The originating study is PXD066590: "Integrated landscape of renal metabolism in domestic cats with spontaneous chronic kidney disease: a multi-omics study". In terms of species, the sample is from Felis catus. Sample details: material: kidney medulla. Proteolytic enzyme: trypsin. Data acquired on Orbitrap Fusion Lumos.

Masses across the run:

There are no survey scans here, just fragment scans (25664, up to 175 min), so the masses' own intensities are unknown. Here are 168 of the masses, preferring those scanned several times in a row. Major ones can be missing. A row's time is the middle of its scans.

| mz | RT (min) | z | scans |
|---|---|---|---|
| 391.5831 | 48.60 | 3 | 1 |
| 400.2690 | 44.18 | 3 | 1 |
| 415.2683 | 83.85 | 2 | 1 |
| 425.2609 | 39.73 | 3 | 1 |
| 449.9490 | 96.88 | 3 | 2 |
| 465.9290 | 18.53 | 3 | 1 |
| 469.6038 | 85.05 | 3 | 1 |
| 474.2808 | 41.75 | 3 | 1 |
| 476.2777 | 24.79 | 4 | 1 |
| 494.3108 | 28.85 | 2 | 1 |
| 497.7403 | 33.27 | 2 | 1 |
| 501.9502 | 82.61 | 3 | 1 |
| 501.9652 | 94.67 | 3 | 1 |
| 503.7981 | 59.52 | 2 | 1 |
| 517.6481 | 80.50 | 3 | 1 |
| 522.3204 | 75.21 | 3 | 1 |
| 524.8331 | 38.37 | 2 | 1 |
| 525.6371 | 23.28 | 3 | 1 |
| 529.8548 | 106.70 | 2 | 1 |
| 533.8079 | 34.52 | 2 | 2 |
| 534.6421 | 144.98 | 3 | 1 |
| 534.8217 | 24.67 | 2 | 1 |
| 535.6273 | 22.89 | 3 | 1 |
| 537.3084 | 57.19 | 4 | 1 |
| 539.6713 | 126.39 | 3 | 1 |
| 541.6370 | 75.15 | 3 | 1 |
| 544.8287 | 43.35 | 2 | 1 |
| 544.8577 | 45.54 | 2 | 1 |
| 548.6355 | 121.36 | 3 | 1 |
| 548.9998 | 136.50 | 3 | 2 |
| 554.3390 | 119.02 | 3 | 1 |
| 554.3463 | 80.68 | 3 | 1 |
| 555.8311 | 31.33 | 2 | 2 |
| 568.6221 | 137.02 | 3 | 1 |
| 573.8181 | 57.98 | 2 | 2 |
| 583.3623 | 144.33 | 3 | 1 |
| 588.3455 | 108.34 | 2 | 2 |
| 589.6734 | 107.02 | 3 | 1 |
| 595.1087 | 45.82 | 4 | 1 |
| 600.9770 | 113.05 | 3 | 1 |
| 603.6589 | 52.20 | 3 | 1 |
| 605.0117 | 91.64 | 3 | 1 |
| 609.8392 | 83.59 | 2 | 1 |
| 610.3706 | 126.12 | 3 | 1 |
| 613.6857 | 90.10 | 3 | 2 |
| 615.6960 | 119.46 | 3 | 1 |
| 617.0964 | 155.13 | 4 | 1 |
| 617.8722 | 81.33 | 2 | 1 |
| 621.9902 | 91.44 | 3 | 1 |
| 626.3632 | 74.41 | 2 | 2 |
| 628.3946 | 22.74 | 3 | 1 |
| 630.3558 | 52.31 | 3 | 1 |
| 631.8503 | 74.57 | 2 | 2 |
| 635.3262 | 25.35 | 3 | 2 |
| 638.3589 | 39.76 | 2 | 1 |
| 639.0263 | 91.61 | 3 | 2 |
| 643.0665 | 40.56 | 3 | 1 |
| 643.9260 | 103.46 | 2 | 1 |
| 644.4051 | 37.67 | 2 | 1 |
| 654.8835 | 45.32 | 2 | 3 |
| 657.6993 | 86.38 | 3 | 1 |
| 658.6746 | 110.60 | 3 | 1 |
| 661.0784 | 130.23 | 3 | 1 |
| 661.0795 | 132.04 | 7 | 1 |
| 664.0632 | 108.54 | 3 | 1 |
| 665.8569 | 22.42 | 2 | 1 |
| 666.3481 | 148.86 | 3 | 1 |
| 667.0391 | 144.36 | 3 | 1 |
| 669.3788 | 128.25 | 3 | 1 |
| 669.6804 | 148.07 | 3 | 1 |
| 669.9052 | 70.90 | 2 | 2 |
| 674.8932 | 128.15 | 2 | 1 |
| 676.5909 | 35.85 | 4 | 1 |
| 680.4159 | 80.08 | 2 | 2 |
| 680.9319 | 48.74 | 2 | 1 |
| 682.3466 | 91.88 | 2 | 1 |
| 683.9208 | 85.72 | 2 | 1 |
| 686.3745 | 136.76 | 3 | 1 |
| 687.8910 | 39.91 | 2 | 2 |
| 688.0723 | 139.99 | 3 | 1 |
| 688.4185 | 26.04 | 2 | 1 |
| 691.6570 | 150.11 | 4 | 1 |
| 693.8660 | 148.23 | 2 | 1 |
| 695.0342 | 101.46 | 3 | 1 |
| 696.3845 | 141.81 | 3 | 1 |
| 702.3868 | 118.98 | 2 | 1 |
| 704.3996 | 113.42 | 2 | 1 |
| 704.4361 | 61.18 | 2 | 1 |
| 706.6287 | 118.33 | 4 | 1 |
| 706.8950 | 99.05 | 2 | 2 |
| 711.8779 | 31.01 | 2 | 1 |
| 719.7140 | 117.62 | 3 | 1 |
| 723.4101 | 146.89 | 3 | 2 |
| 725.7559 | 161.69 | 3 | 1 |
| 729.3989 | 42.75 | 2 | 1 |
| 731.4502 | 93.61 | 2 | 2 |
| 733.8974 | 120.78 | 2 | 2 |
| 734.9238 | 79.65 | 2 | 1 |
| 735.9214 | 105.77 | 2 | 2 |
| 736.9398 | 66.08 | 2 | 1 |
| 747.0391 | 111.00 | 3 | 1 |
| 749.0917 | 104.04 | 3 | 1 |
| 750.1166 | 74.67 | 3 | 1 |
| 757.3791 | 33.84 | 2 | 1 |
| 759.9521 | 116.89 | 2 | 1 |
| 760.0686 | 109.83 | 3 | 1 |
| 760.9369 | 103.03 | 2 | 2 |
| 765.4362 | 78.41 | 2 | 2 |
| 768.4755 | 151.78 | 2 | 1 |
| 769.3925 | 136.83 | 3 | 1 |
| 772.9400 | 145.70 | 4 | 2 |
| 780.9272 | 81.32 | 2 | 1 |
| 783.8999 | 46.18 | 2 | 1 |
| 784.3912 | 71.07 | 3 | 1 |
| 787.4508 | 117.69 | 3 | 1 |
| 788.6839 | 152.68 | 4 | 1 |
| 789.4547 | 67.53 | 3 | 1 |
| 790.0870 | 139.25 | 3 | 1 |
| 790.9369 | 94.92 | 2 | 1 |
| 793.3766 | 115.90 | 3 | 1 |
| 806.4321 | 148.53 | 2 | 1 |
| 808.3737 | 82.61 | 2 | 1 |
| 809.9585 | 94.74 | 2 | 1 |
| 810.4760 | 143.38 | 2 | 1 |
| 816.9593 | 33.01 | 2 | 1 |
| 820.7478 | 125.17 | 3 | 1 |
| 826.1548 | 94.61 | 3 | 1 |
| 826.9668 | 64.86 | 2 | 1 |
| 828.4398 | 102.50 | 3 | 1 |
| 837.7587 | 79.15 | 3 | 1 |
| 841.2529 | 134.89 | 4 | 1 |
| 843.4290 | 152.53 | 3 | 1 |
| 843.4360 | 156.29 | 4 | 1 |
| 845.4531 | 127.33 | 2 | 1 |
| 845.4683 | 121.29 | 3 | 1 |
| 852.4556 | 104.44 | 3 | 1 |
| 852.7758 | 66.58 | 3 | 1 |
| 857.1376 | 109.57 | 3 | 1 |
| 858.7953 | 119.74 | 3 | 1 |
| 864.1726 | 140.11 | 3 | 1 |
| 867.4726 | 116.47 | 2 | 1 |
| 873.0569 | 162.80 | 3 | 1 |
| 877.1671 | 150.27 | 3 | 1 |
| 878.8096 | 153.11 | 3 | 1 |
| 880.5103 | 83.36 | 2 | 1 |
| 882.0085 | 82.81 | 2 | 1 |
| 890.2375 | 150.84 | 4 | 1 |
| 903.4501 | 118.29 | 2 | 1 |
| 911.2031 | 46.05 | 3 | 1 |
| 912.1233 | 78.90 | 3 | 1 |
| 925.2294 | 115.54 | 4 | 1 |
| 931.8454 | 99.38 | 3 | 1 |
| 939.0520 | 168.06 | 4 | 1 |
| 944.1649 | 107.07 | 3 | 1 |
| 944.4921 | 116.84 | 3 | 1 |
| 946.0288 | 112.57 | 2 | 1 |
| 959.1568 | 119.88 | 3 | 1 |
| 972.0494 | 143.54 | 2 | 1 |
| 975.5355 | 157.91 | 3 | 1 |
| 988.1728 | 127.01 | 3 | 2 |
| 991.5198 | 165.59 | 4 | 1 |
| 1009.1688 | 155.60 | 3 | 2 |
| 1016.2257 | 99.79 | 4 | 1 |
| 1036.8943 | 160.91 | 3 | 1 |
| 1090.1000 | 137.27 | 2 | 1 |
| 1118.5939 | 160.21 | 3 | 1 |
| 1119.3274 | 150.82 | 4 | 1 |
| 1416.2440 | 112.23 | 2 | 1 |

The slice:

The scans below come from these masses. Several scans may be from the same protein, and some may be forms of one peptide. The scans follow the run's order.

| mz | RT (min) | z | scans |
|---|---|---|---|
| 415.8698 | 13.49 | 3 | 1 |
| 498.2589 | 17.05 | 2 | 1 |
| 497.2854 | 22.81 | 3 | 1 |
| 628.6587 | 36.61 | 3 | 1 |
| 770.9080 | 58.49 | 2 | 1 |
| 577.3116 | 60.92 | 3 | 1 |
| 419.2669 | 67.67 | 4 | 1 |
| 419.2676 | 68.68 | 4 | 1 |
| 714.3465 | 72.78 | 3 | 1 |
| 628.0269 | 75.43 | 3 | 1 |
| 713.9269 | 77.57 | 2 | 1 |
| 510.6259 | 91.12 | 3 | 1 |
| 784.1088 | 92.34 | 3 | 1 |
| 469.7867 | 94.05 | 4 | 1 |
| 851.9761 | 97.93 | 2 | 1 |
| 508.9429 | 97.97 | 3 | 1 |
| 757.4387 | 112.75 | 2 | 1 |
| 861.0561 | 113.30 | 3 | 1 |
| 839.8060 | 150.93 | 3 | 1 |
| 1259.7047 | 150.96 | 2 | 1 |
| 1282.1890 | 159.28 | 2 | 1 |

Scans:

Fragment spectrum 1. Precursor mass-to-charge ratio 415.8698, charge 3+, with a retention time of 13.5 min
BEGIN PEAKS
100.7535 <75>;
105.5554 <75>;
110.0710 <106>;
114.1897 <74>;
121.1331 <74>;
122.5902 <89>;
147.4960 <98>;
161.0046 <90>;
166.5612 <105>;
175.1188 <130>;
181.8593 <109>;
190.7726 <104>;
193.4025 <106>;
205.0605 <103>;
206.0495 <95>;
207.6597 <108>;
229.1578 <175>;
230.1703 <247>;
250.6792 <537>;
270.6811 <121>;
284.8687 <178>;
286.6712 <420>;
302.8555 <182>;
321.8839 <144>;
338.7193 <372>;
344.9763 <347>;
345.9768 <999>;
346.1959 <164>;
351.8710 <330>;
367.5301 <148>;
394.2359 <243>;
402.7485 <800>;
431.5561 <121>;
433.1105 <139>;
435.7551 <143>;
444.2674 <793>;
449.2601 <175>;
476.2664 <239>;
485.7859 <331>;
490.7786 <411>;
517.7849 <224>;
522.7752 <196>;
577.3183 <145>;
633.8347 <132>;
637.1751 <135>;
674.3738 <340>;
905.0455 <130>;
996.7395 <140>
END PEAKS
Hits: unidentified

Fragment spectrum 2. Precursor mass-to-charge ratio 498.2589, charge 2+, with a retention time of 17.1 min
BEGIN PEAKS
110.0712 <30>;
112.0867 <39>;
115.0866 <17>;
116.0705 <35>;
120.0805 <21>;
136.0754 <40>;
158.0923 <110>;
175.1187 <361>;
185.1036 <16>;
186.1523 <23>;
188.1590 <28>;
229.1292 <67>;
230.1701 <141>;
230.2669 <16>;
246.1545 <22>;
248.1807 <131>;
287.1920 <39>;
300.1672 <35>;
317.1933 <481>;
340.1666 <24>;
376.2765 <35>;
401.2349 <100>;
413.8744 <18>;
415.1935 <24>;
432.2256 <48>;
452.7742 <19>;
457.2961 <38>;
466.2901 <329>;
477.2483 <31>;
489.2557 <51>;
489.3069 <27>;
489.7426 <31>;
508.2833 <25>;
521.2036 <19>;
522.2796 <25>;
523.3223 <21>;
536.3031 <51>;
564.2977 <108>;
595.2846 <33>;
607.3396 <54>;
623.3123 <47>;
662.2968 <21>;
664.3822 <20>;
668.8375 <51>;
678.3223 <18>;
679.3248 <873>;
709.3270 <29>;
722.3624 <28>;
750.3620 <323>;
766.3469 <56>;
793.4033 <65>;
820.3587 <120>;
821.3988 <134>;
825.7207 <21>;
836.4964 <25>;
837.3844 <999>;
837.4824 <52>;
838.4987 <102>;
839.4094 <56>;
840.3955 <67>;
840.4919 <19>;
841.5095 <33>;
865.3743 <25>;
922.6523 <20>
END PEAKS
Hits: {"[TMT6plex]-GNYDAAR": 0.99}
From: a variant or close relative of Serum amyloid A protein (SAA1, P19707)
What each peak is: immonium R-NH3 (112.0867); immonium Y (136.0754); y1-NH3 (158.0923); y1 (175.1187); y2-NH3 (229.1292); tag ion (230.1701); y2 (246.1545); b1 (287.1920); y3-NH3 (300.1672); y3 (317.1933); b2 (401.2349); y4-NH3 (415.1935); parent-H2O^2 (489.2557); parent-NH3^2 (489.7426); a3 (536.3031); b3 (564.2977); y5 (595.2846); b4-NH3 (662.2968); b4 (679.3248); y6 (709.3270); a5 (722.3624); b5 (750.3620); a6 (793.4033); b6 (821.3988)

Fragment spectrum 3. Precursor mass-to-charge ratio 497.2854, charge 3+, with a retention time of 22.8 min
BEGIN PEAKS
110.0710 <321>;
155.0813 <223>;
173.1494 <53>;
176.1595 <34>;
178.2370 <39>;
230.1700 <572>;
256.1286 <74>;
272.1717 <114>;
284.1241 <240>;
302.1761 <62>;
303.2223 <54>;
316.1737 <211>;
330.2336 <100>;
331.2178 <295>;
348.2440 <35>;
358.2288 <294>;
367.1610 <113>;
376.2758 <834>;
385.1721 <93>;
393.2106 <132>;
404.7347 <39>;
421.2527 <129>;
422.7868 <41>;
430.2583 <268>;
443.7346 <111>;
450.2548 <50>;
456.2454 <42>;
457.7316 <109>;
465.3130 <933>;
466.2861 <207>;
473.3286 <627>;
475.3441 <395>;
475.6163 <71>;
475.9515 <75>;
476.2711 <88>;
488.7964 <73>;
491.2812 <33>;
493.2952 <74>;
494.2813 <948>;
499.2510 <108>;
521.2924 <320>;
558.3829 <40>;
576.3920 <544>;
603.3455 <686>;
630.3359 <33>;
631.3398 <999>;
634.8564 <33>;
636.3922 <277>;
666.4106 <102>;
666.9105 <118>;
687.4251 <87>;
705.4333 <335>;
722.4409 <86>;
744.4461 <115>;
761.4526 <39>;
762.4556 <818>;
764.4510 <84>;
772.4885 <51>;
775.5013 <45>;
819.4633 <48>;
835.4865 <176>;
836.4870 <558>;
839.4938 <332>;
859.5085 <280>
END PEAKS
Hits: {"[TMT6plex]-TYHPGETVK[TMT6plex]": 0.99}
From: C4a anaphylatoxin (A0ABI7YU38)
What each peak is: immonium H (110.0710); int PG (155.0813); tag ion (230.1700); int PGE (284.1241); a1 (303.2223); b3^2 (316.1737); b1 (331.2178); y1 (376.2758); int PGET (385.1721); b5^2 (393.2106); y6-H2O^2 (421.2527); y6^2 (430.2583); b6^2 (457.7316); a2 (466.2861); y2 (475.3441); b2-H2O (476.2711); parent-H2O^3 (491.2812); b2 (494.2813); b7-H2O^2 (499.2510); y3-H2O (558.3829); y3 (576.3920); a3 (603.3455); b3 (631.3398); y4-H2O (687.4251); y4 (705.4333); y5-H2O (744.4461); y5 (762.4556); y6 (859.5085)

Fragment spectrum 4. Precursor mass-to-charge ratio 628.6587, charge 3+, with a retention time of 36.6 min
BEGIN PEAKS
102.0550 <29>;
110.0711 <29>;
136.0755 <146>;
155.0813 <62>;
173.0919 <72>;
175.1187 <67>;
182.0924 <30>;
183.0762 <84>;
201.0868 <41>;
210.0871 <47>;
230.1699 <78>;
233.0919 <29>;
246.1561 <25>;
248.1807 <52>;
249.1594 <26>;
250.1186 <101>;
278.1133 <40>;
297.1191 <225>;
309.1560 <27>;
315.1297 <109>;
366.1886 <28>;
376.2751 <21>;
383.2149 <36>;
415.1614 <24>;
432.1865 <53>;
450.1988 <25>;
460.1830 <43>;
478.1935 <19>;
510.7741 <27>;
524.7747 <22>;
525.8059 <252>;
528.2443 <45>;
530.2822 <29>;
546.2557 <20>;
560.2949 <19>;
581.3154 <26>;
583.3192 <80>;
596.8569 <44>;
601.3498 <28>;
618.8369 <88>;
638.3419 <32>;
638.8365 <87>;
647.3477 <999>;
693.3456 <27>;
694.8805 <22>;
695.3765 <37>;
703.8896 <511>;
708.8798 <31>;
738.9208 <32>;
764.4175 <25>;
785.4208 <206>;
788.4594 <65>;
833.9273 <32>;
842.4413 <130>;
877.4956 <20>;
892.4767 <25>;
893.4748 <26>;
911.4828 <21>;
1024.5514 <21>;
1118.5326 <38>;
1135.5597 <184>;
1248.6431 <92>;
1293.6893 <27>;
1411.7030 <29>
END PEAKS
Hits: {"EANYIGADK[TMT6plex]YFHAR": 0.99}
From: Serum amyloid A protein (SAA1, P19707)
What each peak is: a1 (102.0550); immonium H (110.0711); immonium Y (136.0755); a2 (173.0919); y1 (175.1187); b2-H2O (183.0762); b2 (201.0868); tag ion (230.1699); y2 (246.1561); int NY-CO (250.1186); int NY (278.1133); b3-H2O (297.1191); b3 (315.1297); y3-NH3 (366.1886); y3 (383.2149); a4 (450.1988); b4-H2O (460.1830); b4 (478.1935); y6^2 (525.8059); y4 (530.2822); y7^2 (583.3192); int GADK[TMT6plex] (601.3498); y8^2 (618.8369); y9-H2O^2 (638.3419); y9-NH3^2 (638.8365); y9^2 (647.3477); y5 (693.3456); y10-H2O^2 (694.8805); y10-NH3^2 (695.3765); y10^2 (703.8896); y11^2 (785.4208); y12-NH3^2 (833.9273); y12^2 (842.4413); y9 (1293.6893)

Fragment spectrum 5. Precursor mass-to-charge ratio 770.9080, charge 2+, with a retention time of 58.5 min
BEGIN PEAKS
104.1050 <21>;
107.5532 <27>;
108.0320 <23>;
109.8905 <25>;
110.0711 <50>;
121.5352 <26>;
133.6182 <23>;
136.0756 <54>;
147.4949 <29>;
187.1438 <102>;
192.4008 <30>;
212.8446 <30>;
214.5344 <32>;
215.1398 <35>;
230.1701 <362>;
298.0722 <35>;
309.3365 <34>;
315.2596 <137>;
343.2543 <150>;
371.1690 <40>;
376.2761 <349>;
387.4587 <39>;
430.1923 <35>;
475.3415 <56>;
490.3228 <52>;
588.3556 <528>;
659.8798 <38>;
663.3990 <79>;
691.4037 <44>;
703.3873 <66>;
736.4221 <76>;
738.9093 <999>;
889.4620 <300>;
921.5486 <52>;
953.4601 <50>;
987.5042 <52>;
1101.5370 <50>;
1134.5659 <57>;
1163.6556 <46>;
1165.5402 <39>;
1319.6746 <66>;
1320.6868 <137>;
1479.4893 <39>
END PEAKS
Hits: {"[TMT6plex]-IFSNM[Oxidation]DPDK[TMT6plex]": 0.99}
From: Endoribonuclease LACTB2 (LACTB2, A0ABI7W6Y1)
What each peak is: tag ion (230.1701); a1 (315.2596); b1 (343.2543); y1 (376.2761); b2 (490.3228); y3 (588.3556); a4 (663.3990); b4 (691.4037); y4 (703.3873); parent-CH4SO^2 (738.9093); b6-CH4SO (889.4620); b6 (953.4601); b8-CH4SO (1101.5370); y8-CH4SO (1134.5659); b8 (1165.5402)

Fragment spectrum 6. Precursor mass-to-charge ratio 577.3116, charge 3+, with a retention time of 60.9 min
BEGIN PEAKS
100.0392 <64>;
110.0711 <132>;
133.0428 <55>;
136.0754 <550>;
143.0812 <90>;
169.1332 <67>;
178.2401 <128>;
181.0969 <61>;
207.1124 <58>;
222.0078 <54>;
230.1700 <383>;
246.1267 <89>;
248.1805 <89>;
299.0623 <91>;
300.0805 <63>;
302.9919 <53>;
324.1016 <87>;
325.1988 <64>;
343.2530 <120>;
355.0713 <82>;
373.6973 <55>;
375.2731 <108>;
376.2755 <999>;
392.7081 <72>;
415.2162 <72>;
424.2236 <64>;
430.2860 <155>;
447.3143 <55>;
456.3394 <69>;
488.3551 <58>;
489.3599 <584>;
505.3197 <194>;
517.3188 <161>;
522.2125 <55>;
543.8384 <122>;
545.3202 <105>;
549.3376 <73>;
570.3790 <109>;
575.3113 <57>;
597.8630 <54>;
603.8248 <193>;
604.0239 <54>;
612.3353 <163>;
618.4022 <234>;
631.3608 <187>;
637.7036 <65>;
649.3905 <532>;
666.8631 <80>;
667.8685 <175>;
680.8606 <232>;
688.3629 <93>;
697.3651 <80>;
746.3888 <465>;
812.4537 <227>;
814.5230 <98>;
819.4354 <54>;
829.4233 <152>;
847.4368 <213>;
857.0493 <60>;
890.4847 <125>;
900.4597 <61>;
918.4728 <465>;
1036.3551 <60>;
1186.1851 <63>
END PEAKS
Hits: {"[TMT6plex]-SISNDTAYC[Carbamidomethyl]IK[TMT6plex]": 0.98}
From: Endoribonuclease LACTB2 (LACTB2, A0ABI7W6Y1)
What each peak is: immonium C(cam) (133.0428); immonium Y (136.0754); tag ion (230.1700); int YC[Carbamidomethyl] (324.1016); y3^2 (325.1988); y1 (376.2755); b2 (430.2860); y2 (489.3599); b3 (517.3188); b4 (631.3608); y3 (649.3905); b5 (746.3888); y4 (812.4537); a6 (819.4354); b6-H2O (829.4233); b6 (847.4368); b7-H2O (900.4597); b7 (918.4728)

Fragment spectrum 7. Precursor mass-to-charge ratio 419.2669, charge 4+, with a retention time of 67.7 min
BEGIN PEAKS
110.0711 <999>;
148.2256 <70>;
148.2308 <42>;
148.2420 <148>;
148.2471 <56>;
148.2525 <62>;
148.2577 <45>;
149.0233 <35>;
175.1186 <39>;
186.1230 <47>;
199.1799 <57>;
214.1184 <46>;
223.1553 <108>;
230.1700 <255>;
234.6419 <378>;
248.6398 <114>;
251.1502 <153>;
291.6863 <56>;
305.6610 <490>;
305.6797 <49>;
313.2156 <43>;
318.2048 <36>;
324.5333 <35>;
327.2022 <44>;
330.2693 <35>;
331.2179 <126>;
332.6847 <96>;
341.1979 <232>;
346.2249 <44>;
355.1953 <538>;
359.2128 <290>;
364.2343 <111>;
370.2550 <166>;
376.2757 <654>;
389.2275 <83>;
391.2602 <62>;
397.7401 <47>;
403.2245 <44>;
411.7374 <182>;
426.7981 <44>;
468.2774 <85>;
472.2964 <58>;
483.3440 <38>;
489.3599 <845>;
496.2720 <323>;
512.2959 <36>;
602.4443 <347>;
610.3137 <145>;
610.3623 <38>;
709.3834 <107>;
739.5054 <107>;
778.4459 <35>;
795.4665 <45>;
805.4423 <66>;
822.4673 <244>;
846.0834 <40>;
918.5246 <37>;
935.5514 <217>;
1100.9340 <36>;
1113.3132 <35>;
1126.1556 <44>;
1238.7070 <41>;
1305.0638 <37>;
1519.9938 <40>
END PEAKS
Hits: {"[TMT6plex]-EHNVLLHLIK[TMT6plex]": 0.99}
From: Endoribonuclease LACTB2 (LACTB2, A0ABI7W6Y1)
What each peak is: immonium H (110.0711); int NV-CO (186.1230); int NV (214.1184); int LH-CO (223.1553); tag ion (230.1700); b2^2 (248.6398); int LH (251.1502); b3^2 (305.6610); int NVL (327.2022); a1 (331.2179); b4^2 (355.1953); b1 (359.2128); int LLH (364.2343); y4^2 (370.2550); y1 (376.2757); b5-NH3^2 (403.2245); b5^2 (411.7374); y5^2 (426.7981); b6^2 (468.2774); y6^2 (483.3440); y2 (489.3599); b2 (496.2720); y3 (602.4443); b3 (610.3137); b4 (709.3834); y4 (739.5054); b5-NH3 (805.4423); b5 (822.4673); b6-NH3 (918.5246); b6 (935.5514)

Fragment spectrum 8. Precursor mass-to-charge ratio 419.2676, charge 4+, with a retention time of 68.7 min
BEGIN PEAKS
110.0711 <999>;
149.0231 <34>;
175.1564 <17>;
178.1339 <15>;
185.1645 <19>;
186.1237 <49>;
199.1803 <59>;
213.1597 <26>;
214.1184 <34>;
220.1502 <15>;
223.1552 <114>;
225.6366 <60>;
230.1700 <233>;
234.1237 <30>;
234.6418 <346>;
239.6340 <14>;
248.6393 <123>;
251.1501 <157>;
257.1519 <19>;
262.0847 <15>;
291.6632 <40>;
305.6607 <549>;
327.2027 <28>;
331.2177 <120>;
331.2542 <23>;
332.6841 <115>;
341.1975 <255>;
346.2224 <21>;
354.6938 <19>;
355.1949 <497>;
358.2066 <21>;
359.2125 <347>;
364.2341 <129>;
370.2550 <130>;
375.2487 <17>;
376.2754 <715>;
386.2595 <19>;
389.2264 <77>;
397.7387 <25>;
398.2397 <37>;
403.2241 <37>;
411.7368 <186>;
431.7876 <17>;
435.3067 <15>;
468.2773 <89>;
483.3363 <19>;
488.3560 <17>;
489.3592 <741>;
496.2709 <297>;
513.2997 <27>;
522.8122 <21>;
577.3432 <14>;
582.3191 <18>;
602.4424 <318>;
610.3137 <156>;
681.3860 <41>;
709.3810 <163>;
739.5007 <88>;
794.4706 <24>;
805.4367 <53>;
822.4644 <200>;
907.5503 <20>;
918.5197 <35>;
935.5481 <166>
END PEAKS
Same precursor as scan 7. Recurring here: that scan's b6, b6^2, y1, y2, y3, y4, y4^2 and y6^2.
Hits: {"[TMT6plex]-EHNVLLHLIK[TMT6plex]": 0.99}
From: Endoribonuclease LACTB2 (LACTB2, A0ABI7W6Y1)
What each peak is: immonium H (110.0711); int VL-CO (185.1645); int NV-CO (186.1237); int VL (213.1597); int NV (214.1184); int LH-CO (223.1552); tag ion (230.1700); b2-H2O^2 (239.6340); b2^2 (248.6393); int LH (251.1501); b3^2 (305.6607); int NVL (327.2027); a1 (331.2177); b4^2 (355.1949); b7^3 (358.2066); b1 (359.2125); int LLH (364.2341); y4^2 (370.2550); y1 (376.2754); b5-NH3^2 (403.2241); b5^2 (411.7368); b6^2 (468.2773); y6^2 (483.3363); y2 (489.3592); b2 (496.2709); a3 (582.3191); y3 (602.4424); b3 (610.3137); a4 (681.3860); b4 (709.3810); y4 (739.5007); a5 (794.4706); b5-NH3 (805.4367); b5 (822.4644); a6 (907.5503); b6-NH3 (918.5197); b6 (935.5481)

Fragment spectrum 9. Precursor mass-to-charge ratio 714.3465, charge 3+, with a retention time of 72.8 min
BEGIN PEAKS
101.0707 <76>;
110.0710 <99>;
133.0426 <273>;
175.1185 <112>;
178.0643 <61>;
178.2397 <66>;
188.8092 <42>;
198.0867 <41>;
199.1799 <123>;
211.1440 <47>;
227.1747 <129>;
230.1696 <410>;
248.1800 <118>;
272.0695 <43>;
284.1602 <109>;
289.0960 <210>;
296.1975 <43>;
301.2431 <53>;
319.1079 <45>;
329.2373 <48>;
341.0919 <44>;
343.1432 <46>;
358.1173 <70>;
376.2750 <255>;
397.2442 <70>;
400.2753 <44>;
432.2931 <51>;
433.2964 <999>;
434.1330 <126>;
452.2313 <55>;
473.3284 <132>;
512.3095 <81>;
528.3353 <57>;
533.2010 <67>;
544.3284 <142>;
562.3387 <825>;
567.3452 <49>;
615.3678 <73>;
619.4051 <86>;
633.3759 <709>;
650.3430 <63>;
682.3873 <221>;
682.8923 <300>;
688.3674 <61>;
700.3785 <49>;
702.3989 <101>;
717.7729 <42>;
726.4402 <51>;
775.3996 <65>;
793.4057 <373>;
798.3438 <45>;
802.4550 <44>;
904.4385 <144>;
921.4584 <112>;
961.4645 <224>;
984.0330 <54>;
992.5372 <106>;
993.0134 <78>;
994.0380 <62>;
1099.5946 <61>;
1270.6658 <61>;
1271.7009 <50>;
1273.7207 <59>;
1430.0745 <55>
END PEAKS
Hits: {"LLSTLC[Carbamidomethyl]SADVC[Carbamidomethyl]QC[Carbamidomethyl]AEGK[TMT6plex]": 0.99}
From: C4a anaphylatoxin (A0ABI7YU38)
What each peak is: immonium Q (101.0707); immonium C(cam) (133.0426); a2 (199.1799); b2 (227.1747); tag ion (230.1696); int C[Carbamidomethyl]Q (289.0960); b3-H2O (296.1975); int C[Carbamidomethyl]SA (319.1079); y1 (376.2750); b4-H2O (397.2442); y2 (433.2964); int C[Carbamidomethyl]SAD (434.1330); y6-H2O^2 (452.2313); b5 (528.3353); y3-H2O (544.3284); y3 (562.3387); y4-H2O (615.3678); y4 (633.3759); b6 (688.3674); b7 (775.3996); y5 (793.4057); y12-H2O^2 (798.3438); y6-NH3 (904.4385); y6 (921.4584); b9 (961.4645)

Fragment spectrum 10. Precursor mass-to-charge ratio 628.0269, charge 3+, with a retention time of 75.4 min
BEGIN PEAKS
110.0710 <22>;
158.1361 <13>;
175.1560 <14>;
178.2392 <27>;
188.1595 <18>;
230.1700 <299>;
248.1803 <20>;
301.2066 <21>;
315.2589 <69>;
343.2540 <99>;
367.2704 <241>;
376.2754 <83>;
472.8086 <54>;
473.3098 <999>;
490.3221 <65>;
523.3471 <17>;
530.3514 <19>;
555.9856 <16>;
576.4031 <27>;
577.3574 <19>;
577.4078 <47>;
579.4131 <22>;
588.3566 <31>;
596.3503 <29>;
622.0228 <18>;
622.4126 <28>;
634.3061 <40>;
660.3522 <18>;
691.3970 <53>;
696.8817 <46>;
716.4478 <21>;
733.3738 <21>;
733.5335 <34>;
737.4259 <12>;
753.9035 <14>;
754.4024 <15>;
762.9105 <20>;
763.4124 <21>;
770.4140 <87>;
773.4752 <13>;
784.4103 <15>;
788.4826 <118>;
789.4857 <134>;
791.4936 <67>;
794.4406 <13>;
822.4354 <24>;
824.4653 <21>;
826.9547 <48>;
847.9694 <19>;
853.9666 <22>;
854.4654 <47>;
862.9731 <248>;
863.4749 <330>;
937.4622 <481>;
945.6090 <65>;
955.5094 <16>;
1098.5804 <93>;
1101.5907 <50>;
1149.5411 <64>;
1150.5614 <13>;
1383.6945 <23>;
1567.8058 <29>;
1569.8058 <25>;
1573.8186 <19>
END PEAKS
Against scan 5, the neutral mass is about 341.26 Da heavier. The peaks in common include scan 5's b1, b2, b4 and y1.
Hits: {"[TMT6plex]-IFSNMDPDK[TMT6plex]K[TMT6plex]": 0.99}
From: Endoribonuclease LACTB2 (LACTB2, A0ABI7W6Y1)
What each peak is: tag ion (230.1700); a1 (315.2589); b1 (343.2540); y2^2 (367.2704); y1 (376.2754); y4^2 (473.3098); b2 (490.3221); b3 (577.3574); parent-H2O^3 (622.0228); b4 (691.3970); y8^2 (696.8817); y2 (733.5335); b9^2 (753.9035); b9^2+i (754.4024); y9^2 (770.4140); a5 (794.4406); b5 (822.4354); b6 (937.4622); y4 (945.6090); b8 (1149.5411)
Another precursor seems to contribute: [TMT6plex]-AMSDVFK[TMT6plex], charge 2, m/z 628.36; its peaks: y2 (523.3471); y3 (622.4126); b4 (634.3061); b5 (733.3738); y5 (824.4653); y6 (955.5094)

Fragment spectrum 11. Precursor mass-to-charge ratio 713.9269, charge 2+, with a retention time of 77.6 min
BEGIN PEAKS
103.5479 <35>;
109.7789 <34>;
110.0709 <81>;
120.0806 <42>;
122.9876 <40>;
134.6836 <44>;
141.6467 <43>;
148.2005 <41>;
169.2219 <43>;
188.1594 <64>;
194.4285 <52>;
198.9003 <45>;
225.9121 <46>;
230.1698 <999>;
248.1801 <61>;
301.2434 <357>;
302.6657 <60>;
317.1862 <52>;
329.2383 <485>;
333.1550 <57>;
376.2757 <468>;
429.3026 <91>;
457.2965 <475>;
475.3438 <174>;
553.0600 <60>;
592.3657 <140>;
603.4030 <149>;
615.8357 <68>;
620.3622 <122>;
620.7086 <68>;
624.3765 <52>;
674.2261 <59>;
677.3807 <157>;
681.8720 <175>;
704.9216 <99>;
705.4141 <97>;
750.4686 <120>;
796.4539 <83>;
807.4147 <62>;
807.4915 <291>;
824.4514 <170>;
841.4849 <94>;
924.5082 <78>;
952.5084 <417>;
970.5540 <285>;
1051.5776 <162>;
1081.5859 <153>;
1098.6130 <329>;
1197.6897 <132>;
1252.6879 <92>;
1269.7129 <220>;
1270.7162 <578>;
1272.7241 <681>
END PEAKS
Hits: {"[TMT6plex]-VQYGFQVK[TMT6plex]": 0.99}
From: C4a anaphylatoxin (A0ABI7YU38)
What each peak is: immonium F (120.0806); tag ion (230.1698); a1 (301.2434); b1 (329.2383); int GFQ (333.1550); y1 (376.2757); a2 (429.3026); b2 (457.2965); y2 (475.3438); a3 (592.3657); y3 (603.4030); b3 (620.3622); b4 (677.3807); parent-H2O^2 (704.9216); parent-NH3^2 (705.4141); y4 (750.4686); a5 (796.4539); y5 (807.4915); b5 (824.4514); a6 (924.5082); b6 (952.5084); y6 (970.5540); b7 (1051.5776); y7-NH3 (1081.5859); y7 (1098.6130)

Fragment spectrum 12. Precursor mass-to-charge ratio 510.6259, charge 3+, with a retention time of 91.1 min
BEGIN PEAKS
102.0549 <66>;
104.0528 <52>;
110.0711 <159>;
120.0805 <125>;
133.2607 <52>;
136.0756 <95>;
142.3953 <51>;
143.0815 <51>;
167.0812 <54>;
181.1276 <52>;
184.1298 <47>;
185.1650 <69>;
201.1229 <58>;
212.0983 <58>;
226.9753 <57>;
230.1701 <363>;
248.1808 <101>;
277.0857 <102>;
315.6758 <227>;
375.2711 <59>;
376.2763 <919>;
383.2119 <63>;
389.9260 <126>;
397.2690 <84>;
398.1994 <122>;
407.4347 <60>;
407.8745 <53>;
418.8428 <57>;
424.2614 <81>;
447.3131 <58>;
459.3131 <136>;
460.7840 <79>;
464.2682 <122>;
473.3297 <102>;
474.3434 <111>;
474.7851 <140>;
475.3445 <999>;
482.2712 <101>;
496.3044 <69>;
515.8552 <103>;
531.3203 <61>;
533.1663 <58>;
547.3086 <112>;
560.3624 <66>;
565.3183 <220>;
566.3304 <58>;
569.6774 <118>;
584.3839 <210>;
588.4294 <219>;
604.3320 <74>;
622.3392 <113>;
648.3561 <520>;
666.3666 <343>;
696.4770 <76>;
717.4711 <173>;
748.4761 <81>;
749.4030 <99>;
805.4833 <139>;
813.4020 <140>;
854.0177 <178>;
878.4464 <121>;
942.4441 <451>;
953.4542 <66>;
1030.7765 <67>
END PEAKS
Hits: {"[TMT6plex]-SFTTM[Oxidation]ELVK[TMT6plex]": 0.99}
From: Endoribonuclease LACTB2 (LACTB2, A0ABI7W6Y1)
What each peak is: immonium E (102.0549); immonium M (104.0528); immonium F (120.0805); tag ion (230.1701); int M[Oxidation]E (277.0857); y1 (376.2763); b2 (464.2682); y2 (475.3445); b3-H2O (547.3086); b3 (565.3183); y3 (588.4294); b4-H2O (648.3561); b4 (666.3666); y4 (717.4711); b5-CH4SO (749.4030); b5 (813.4020); b6-CH4SO (878.4464); b6 (942.4441)

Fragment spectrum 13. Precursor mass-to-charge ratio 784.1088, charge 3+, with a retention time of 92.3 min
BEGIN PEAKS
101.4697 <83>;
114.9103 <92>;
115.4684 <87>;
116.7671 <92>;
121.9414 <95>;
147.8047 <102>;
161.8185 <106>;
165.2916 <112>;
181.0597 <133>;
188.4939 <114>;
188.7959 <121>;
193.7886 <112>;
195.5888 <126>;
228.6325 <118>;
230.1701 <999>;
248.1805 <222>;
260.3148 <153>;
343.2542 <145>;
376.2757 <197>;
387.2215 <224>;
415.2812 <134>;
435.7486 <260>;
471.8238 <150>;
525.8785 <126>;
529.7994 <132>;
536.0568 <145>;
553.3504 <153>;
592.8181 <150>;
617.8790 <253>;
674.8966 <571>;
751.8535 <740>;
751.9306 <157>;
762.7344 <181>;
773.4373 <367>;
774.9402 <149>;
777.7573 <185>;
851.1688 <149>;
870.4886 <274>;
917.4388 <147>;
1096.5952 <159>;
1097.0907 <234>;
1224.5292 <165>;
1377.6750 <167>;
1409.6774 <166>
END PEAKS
Hits: {"[TMT6plex]-LK[TMT6plex]EIYENMPPGENK[TMT6plex] selected as M+1": 0.99}
From: 26S proteasome non-ATPase regulatory subunit 2 (PSMD2, A0ABI7YNY0)
What each peak is: tag ion (230.1701); b1 (343.2542); y1 (376.2757); y5^2 (387.2215); b3^2 (415.2812); y6^2 (435.7486); b4^2 (471.8238); b5^2 (553.3504); b6^2 (617.8790); b7^2 (674.8966); y5 (773.4373); y6 (870.4886)

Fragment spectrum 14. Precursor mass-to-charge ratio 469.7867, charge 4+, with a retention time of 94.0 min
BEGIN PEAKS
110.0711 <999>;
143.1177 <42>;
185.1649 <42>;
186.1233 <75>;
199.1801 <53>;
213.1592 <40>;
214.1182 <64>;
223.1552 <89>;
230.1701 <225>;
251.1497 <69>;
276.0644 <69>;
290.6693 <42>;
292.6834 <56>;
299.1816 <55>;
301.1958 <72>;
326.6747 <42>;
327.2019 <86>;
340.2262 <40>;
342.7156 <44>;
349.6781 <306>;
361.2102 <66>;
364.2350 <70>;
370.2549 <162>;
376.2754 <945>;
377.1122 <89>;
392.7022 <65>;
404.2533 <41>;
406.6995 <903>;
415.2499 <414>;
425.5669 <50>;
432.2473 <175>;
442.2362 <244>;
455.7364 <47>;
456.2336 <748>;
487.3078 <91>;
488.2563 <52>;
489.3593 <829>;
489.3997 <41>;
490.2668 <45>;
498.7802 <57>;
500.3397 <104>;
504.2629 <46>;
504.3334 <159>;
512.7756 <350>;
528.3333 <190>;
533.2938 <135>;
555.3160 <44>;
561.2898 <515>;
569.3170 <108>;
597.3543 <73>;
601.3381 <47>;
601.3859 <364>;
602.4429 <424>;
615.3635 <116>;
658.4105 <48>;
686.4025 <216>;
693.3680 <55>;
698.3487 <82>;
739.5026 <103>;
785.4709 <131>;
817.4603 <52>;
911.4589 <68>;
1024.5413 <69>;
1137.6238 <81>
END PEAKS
Against scan 8, the neutral mass is about 202.08 Da heavier. Recurring here: that scan's y1, y2, y3, y4 and y4^2. Moved by the same mass, divided by the ion's charge: that scan's b1 to 561.2898 (b3 here), b2 to 698.3487 (b4 here), b2^2 to 349.6781 (b4^2 here), b3^2 to 406.6995 (b5^2 here), b4 to 911.4589 (b6 here).
Hits: {"[TMT6plex]-MAEHNVLLHLIK[TMT6plex]": 0.99}
From: Endoribonuclease LACTB2 (LACTB2, A0ABI7W6Y1)
What each peak is: immonium H (110.0711); int VL-CO (185.1649); int NV-CO (186.1233); int VL (213.1592); int NV (214.1182); int LH-CO (223.1552); tag ion (230.1701); int LH (251.1497); int NVL (327.2019); b4^2 (349.6781); b1 (361.2102); int LLH (364.2350); y4^2 (370.2549); y1 (376.2754); a2 (404.2533); b5^2 (406.6995); b9^3 (425.5669); b2 (432.2473); b6^2 (456.2336); y2 (489.3593); b7-NH3^2 (504.2629); b7^2 (512.7756); a3 (533.2938); b3 (561.2898); b8^2 (569.3170); y3 (602.4429); b4 (698.3487); y4 (739.5026); b6 (911.4589); b7 (1024.5413); b8 (1137.6238)

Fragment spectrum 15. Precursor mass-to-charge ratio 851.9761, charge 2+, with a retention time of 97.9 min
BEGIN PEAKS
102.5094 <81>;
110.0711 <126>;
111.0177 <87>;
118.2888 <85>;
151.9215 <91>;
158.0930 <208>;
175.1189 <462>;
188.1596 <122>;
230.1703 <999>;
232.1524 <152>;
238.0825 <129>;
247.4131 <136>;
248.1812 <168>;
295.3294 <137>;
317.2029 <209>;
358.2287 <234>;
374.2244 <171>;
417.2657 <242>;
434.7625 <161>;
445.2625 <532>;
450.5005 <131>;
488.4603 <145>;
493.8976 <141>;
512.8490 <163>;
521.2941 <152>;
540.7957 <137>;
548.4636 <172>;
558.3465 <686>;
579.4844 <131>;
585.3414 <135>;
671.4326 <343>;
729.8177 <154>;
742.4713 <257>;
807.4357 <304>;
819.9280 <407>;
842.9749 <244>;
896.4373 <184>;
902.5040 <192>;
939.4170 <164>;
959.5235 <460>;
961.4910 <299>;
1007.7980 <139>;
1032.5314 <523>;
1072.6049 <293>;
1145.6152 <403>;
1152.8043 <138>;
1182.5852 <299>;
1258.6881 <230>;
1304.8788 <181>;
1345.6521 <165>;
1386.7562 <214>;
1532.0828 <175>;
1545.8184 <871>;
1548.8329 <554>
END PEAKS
Hits: {"[TMT6plex]-SGALLAC[Carbamidomethyl]GIVNSGVR": 0.99}
From: 26S proteasome non-ATPase regulatory subunit 2 (PSMD2, A0ABI7YNY0)
What each peak is: y1-NH3 (158.0930); y1 (175.1189); tag ion (230.1703); b1 (317.2029); b2 (374.2244); a3 (417.2657); b3 (445.2625); b4 (558.3465); b5 (671.4326); b6 (742.4713); parent-H2O^2 (842.9749); b7 (902.5040); b8 (959.5235); y9 (961.4910); y10 (1032.5314); b9 (1072.6049); y11 (1145.6152); y12 (1258.6881); y14 (1386.7562)

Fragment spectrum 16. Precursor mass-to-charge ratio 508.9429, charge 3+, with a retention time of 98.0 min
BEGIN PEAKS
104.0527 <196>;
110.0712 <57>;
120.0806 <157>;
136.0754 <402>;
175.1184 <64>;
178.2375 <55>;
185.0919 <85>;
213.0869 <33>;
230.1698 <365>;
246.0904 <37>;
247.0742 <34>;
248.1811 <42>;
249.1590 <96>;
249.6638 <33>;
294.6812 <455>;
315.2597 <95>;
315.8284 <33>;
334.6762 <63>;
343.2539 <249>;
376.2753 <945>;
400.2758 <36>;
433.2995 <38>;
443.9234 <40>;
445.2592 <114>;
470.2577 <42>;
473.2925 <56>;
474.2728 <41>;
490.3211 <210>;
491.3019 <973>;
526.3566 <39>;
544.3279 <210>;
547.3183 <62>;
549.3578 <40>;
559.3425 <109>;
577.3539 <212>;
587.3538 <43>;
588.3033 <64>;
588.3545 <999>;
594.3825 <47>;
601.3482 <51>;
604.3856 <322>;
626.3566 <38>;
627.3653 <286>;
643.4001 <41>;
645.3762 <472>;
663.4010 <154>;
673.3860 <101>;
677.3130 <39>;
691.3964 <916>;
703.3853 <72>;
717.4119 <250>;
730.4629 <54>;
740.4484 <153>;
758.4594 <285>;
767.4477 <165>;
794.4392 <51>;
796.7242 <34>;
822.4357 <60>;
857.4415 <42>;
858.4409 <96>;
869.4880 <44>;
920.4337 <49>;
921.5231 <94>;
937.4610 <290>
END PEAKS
Compared with scan 5, this peptide measures about 15.99 Da lighter. Shared peaks include that scan's b1, b2, b4, y1, y3 and y4. Moved by the same mass: scan 5's b6 to 937.4610.
Hits: {"[TMT6plex]-IFSNMDPDK[TMT6plex]": 0.99}
From: Endoribonuclease LACTB2 (LACTB2, A0ABI7W6Y1)
What each peak is: immonium M (104.0527); immonium F (120.0806); int DP-CO (185.0919); int DP (213.0869); tag ion (230.1698); int NM (246.0904); int MD (247.0742); y3^2 (294.6812); a1 (315.2597); b1 (343.2539); y1 (376.2753); y2-H2O (473.2925); y2-NH3 (474.2728); b2 (490.3211); y2 (491.3019); a3 (549.3578); b3-H2O (559.3425); b3 (577.3539); y3 (588.3545); a4 (663.4010); b4-H2O (673.3860); b4 (691.3964); y4 (703.3853); a5 (794.4392); b5 (822.4357); b6-NH3 (920.4337); b6 (937.4610)

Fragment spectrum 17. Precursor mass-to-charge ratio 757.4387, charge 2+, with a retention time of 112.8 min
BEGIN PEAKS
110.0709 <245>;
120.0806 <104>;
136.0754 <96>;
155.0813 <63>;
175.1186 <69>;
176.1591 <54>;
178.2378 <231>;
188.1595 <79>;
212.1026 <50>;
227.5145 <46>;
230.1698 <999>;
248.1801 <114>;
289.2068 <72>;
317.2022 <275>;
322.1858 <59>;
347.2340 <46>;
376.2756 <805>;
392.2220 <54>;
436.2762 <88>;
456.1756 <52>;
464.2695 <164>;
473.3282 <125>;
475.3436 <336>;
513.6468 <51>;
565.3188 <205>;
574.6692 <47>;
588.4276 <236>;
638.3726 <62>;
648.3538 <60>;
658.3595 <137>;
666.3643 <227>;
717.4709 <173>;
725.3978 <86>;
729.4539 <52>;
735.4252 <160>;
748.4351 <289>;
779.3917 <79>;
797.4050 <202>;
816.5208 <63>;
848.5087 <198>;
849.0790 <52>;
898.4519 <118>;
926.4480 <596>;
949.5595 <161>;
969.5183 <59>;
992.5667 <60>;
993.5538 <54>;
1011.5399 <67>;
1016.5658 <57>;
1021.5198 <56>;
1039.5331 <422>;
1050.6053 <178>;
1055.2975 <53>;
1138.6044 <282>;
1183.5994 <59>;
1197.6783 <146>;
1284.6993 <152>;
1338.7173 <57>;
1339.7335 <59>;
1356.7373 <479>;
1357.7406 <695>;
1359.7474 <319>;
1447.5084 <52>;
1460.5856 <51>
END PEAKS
Against scan 12, the neutral mass is about 15.99 Da lighter. Recurring here: scan 12's b2, b3, b4, y1, y2, y3 and y4. Shifted by that mass: scan 12's b5 to 797.4050, b6 to 926.4480.
Hits: {"[TMT6plex]-SFTTMELVK[TMT6plex]": 0.99}
From: Endoribonuclease LACTB2 (LACTB2, A0ABI7W6Y1)
What each peak is: immonium F (120.0806); tag ion (230.1698); a1 (289.2068); b1 (317.2022); y1 (376.2756); a2 (436.2762); b2 (464.2695); y2 (475.3436); b3 (565.3188); y3 (588.4276); a4 (638.3726); b4-H2O (648.3538); b4 (666.3643); y4 (717.4709); parent-H2O^2 (748.4351); b5-H2O (779.3917); b5 (797.4050); y5 (848.5087); a6 (898.4519); b6 (926.4480); y6 (949.5595); a7 (1011.5399); b7-H2O (1021.5198); b7 (1039.5331); y7 (1050.6053); b8 (1138.6044); y8 (1197.6783)

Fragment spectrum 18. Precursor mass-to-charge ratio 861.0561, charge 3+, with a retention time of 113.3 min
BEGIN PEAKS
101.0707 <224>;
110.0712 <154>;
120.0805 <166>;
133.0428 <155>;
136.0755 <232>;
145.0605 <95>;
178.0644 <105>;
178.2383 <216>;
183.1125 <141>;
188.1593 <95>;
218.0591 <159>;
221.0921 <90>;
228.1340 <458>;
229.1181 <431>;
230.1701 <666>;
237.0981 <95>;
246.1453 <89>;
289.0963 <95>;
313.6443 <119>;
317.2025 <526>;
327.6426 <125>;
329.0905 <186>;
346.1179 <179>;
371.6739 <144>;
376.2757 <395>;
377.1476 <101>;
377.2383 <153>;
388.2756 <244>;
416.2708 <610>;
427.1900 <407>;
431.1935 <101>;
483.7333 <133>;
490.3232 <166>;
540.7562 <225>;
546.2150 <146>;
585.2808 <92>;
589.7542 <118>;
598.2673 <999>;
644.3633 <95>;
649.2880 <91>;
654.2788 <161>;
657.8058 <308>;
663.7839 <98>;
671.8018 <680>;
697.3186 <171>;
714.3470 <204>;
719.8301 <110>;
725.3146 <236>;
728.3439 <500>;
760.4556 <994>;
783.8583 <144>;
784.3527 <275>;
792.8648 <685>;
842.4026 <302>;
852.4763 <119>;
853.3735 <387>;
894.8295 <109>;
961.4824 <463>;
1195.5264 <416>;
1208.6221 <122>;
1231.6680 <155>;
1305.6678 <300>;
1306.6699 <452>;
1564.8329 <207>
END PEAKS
Hits: {"HREAC[Carbamidomethyl]AQLNDFLEVYGSQGC[Carbamidomethyl]QV": 0.99}
From: C4a anaphylatoxin (A0ABI7YU38)
What each peak is: immonium Q (101.0707); immonium H (110.0712); immonium F (120.0805); immonium C(cam) (133.0428); immonium Y (136.0755); int GS (145.0605); int GC[Carbamidomethyl] (218.0591); int YG (221.0921); y2-H2O (228.1340); y2-NH3 (229.1181); y2 (246.1453); int C[Carbamidomethyl]Q (289.0963); b5^2 (327.6426); int QGC[Carbamidomethyl] (346.1179); int NDF (377.1476); b7^2 (427.1900); b8^2 (483.7333); b9^2 (540.7562); b10-NH3^2 (589.7542); b10^2 (598.2673); b5 (654.2788); b11^2 (671.8018); a6 (697.3186); b12-NH3^2 (719.8301); b6 (725.3146); b12^2 (728.3439); b13-H2O^2 (783.8583); b13-NH3^2 (784.3527); b13^2 (792.8648); b14^2 (842.4026); b7 (853.3735); b10 (1195.5264)

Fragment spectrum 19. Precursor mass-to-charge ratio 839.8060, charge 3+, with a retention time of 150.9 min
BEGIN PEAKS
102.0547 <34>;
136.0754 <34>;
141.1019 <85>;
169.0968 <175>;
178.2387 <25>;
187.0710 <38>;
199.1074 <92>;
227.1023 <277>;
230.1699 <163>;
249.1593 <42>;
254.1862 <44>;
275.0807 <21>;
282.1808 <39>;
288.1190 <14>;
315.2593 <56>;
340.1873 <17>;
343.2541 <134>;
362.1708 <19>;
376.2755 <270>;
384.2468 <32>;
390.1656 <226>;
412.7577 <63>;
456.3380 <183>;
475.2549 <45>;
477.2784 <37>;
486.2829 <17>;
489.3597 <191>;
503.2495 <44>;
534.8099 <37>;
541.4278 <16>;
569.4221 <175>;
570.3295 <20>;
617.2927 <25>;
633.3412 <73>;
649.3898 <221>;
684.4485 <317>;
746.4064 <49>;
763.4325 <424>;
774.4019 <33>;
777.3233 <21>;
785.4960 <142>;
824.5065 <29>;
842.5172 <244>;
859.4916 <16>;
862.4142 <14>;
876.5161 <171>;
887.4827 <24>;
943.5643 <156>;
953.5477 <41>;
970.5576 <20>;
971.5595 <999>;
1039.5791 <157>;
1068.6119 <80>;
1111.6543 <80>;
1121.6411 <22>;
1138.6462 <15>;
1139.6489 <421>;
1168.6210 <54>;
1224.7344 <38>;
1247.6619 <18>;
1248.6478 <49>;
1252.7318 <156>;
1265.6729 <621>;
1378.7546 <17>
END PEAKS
Hits: {"[TMT6plex]-ILIDTGEPAIPEYINC[Carbamidomethyl]LK[TMT6plex]": 0.99}
From: Endoribonuclease LACTB2 (LACTB2, A0ABI7W6Y1)
What each peak is: immonium E (102.0547); immonium Y (136.0754); int PA-CO (141.1019); int PA (169.0968); int GE (187.0710); int EP-CO (199.1074); int EP (227.1023); tag ion (230.1699); int NC[Carbamidomethyl] (275.0807); int PAI (282.1808); int TGE (288.1190); a1 (315.2593); int IPE (340.1873); b1 (343.2541); y1 (376.2755); int PEY (390.1656); b2 (456.3380); y2 (489.3597); int IPEY (503.2495); a3 (541.4278); b3 (569.4221); int PEYIN (617.2927); y8^2 (633.3412); y3 (649.3898); b4 (684.4485); y4-NH3 (746.4064); y4 (763.4325); int PEYINC[Carbamidomethyl] (777.3233); b5 (785.4960); b6-H2O (824.5065); b6 (842.5172); y5-NH3 (859.4916); y5 (876.5161); a7 (943.5643); b7-H2O (953.5477); b7 (971.5595); y6 (1039.5791); b8 (1068.6119); a9 (1111.6543); b9-H2O (1121.6411); b9 (1139.6489); y7 (1168.6210); a10 (1224.7344); y8-H2O (1247.6619); y8-NH3 (1248.6478); b10 (1252.7318); y8 (1265.6729); y9 (1378.7546)

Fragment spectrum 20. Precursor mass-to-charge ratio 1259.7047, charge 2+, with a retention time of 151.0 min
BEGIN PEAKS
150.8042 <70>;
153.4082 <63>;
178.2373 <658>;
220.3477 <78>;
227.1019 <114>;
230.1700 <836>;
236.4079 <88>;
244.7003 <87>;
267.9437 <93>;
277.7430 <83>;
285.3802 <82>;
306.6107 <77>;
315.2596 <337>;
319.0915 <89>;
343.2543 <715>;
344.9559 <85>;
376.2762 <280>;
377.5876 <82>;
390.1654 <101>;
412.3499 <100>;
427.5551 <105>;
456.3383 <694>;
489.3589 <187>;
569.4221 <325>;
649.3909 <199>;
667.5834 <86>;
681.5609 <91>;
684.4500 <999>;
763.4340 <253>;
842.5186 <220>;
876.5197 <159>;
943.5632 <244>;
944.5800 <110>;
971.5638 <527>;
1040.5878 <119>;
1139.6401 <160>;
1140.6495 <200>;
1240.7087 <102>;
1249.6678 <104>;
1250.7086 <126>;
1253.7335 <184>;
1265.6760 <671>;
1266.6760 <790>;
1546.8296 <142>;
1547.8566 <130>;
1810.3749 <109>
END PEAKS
Hits: {"[TMT6plex]-ILIDTGEPAIPEYINC[Carbamidomethyl]LK[TMT6plex] selected as M+1": 0.99}
From: Endoribonuclease LACTB2 (LACTB2, A0ABI7W6Y1)
What each peak is: int EP (227.1019); tag ion (230.1700); a1 (315.2596); b1 (343.2543); y1 (376.2762); int PEY (390.1654); b2 (456.3383); y2 (489.3589); b3 (569.4221); y3 (649.3909); b4 (684.4500); y4 (763.4340); b6 (842.5186); y5 (876.5197); a7 (943.5632); b7 (971.5638); y8 (1265.6760); y8+i (1266.6760)

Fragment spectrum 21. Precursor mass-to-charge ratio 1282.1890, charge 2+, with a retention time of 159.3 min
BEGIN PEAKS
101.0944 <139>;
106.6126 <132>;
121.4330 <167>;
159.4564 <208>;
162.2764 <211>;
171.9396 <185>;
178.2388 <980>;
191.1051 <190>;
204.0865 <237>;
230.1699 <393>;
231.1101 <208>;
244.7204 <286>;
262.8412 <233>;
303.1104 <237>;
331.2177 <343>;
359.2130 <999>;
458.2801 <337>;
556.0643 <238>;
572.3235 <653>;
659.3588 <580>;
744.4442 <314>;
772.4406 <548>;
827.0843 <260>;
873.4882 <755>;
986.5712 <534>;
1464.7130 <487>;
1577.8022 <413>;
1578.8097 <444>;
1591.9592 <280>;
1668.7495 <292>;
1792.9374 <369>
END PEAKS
Hits: {"[TMT6plex]-EVNSITIIGGGFLGSELAC[Carbamidomethyl]ALGR": 0.90}
From: Apoptosis inducing factor mitochondria associated 1 (AIFM1, A0ABI7W2A8)
What each peak is: tag ion (230.1699); int AC[Carbamidomethyl]A (303.1104); a1 (331.2177); b1 (359.2130); b2 (458.2801); b3 (572.3235); b4 (659.3588); a5 (744.4442); b5 (772.4406); b6 (873.4882); b7 (986.5712); y15 (1464.7130); y16 (1577.8022); y16+i (1578.8097)

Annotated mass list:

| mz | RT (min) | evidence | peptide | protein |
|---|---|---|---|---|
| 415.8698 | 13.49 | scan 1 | unknown | - |
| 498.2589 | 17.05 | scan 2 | [TMT6plex]-GNYDAAR | a variant or close relative of SAA1 |
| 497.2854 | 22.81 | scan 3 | [TMT6plex]-TYHPGETVK[TMT6plex] | C4a anaphylatoxin (A0ABI7YU38) |
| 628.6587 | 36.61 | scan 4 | EANYIGADK[TMT6plex]YFHAR | SAA1 |
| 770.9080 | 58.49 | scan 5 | [TMT6plex]-IFSNM[Oxidation]DPDK[TMT6plex] | LACTB2 |
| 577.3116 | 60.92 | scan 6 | [TMT6plex]-SISNDTAYC[Carbamidomethyl]IK[TMT6plex] | LACTB2 |
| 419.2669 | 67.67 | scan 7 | [TMT6plex]-EHNVLLHLIK[TMT6plex] | LACTB2 |
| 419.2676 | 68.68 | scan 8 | [TMT6plex]-EHNVLLHLIK[TMT6plex] | LACTB2 |
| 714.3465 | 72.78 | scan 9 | LLSTLC[Carbamidomethyl]SADVC[Carbamidomethyl]QC[Carbamidomethyl]AEGK[TMT6plex] | C4a anaphylatoxin (A0ABI7YU38) |
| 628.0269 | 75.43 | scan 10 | [TMT6plex]-IFSNMDPDK[TMT6plex]K[TMT6plex] | LACTB2 |
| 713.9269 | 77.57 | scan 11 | [TMT6plex]-VQYGFQVK[TMT6plex] | C4a anaphylatoxin (A0ABI7YU38) |
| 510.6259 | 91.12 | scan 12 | [TMT6plex]-SFTTM[Oxidation]ELVK[TMT6plex] | LACTB2 |
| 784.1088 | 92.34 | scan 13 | [TMT6plex]-LK[TMT6plex]EIYENMPPGENK[TMT6plex] selected as M+1 | PSMD2 |
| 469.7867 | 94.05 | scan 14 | [TMT6plex]-MAEHNVLLHLIK[TMT6plex] | LACTB2 |
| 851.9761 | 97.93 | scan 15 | [TMT6plex]-SGALLAC[Carbamidomethyl]GIVNSGVR | PSMD2 |
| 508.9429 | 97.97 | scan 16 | [TMT6plex]-IFSNMDPDK[TMT6plex] | LACTB2 |
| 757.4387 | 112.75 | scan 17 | [TMT6plex]-SFTTMELVK[TMT6plex] | LACTB2 |
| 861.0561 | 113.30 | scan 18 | HREAC[Carbamidomethyl]AQLNDFLEVYGSQGC[Carbamidomethyl]QV | C4a anaphylatoxin (A0ABI7YU38) |
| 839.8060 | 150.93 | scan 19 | [TMT6plex]-ILIDTGEPAIPEYINC[Carbamidomethyl]LK[TMT6plex] | LACTB2 |
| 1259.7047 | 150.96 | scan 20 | [TMT6plex]-ILIDTGEPAIPEYINC[Carbamidomethyl]LK[TMT6plex] selected as M+1 | LACTB2 |
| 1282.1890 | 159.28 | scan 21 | [TMT6plex]-EVNSITIIGGGFLGSELAC[Carbamidomethyl]ALGR | AIFM1 |

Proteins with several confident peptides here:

- Scans 2 and 4: 2 peptides of Serum amyloid A protein (SAA1, P19707) or of its close relatives.
- Scans 3, 9, 11 and 18: 4 peptides of C4a anaphylatoxin (A0ABI7YU38). These scans cover residues 684-692, 1682-1698, 1727-1734 and 1827-1848 of its 1848 residues.
- Scans 5, 6, 7, 8, 10, 12, 14, 16, 17, 19 and 20: 7 peptides of Endoribonuclease LACTB2 (LACTB2, A0ABI7W6Y1). These scans cover residues 43-60, 92-102, 235-243, 256-267 and 274-283 of its 288 residues.
- Scans 13 and 15: 2 peptides of 26S proteasome non-ATPase regulatory subunit 2 (PSMD2, A0ABI7YNY0). These scans cover residues 106-119 and 427-441 of its 893 residues.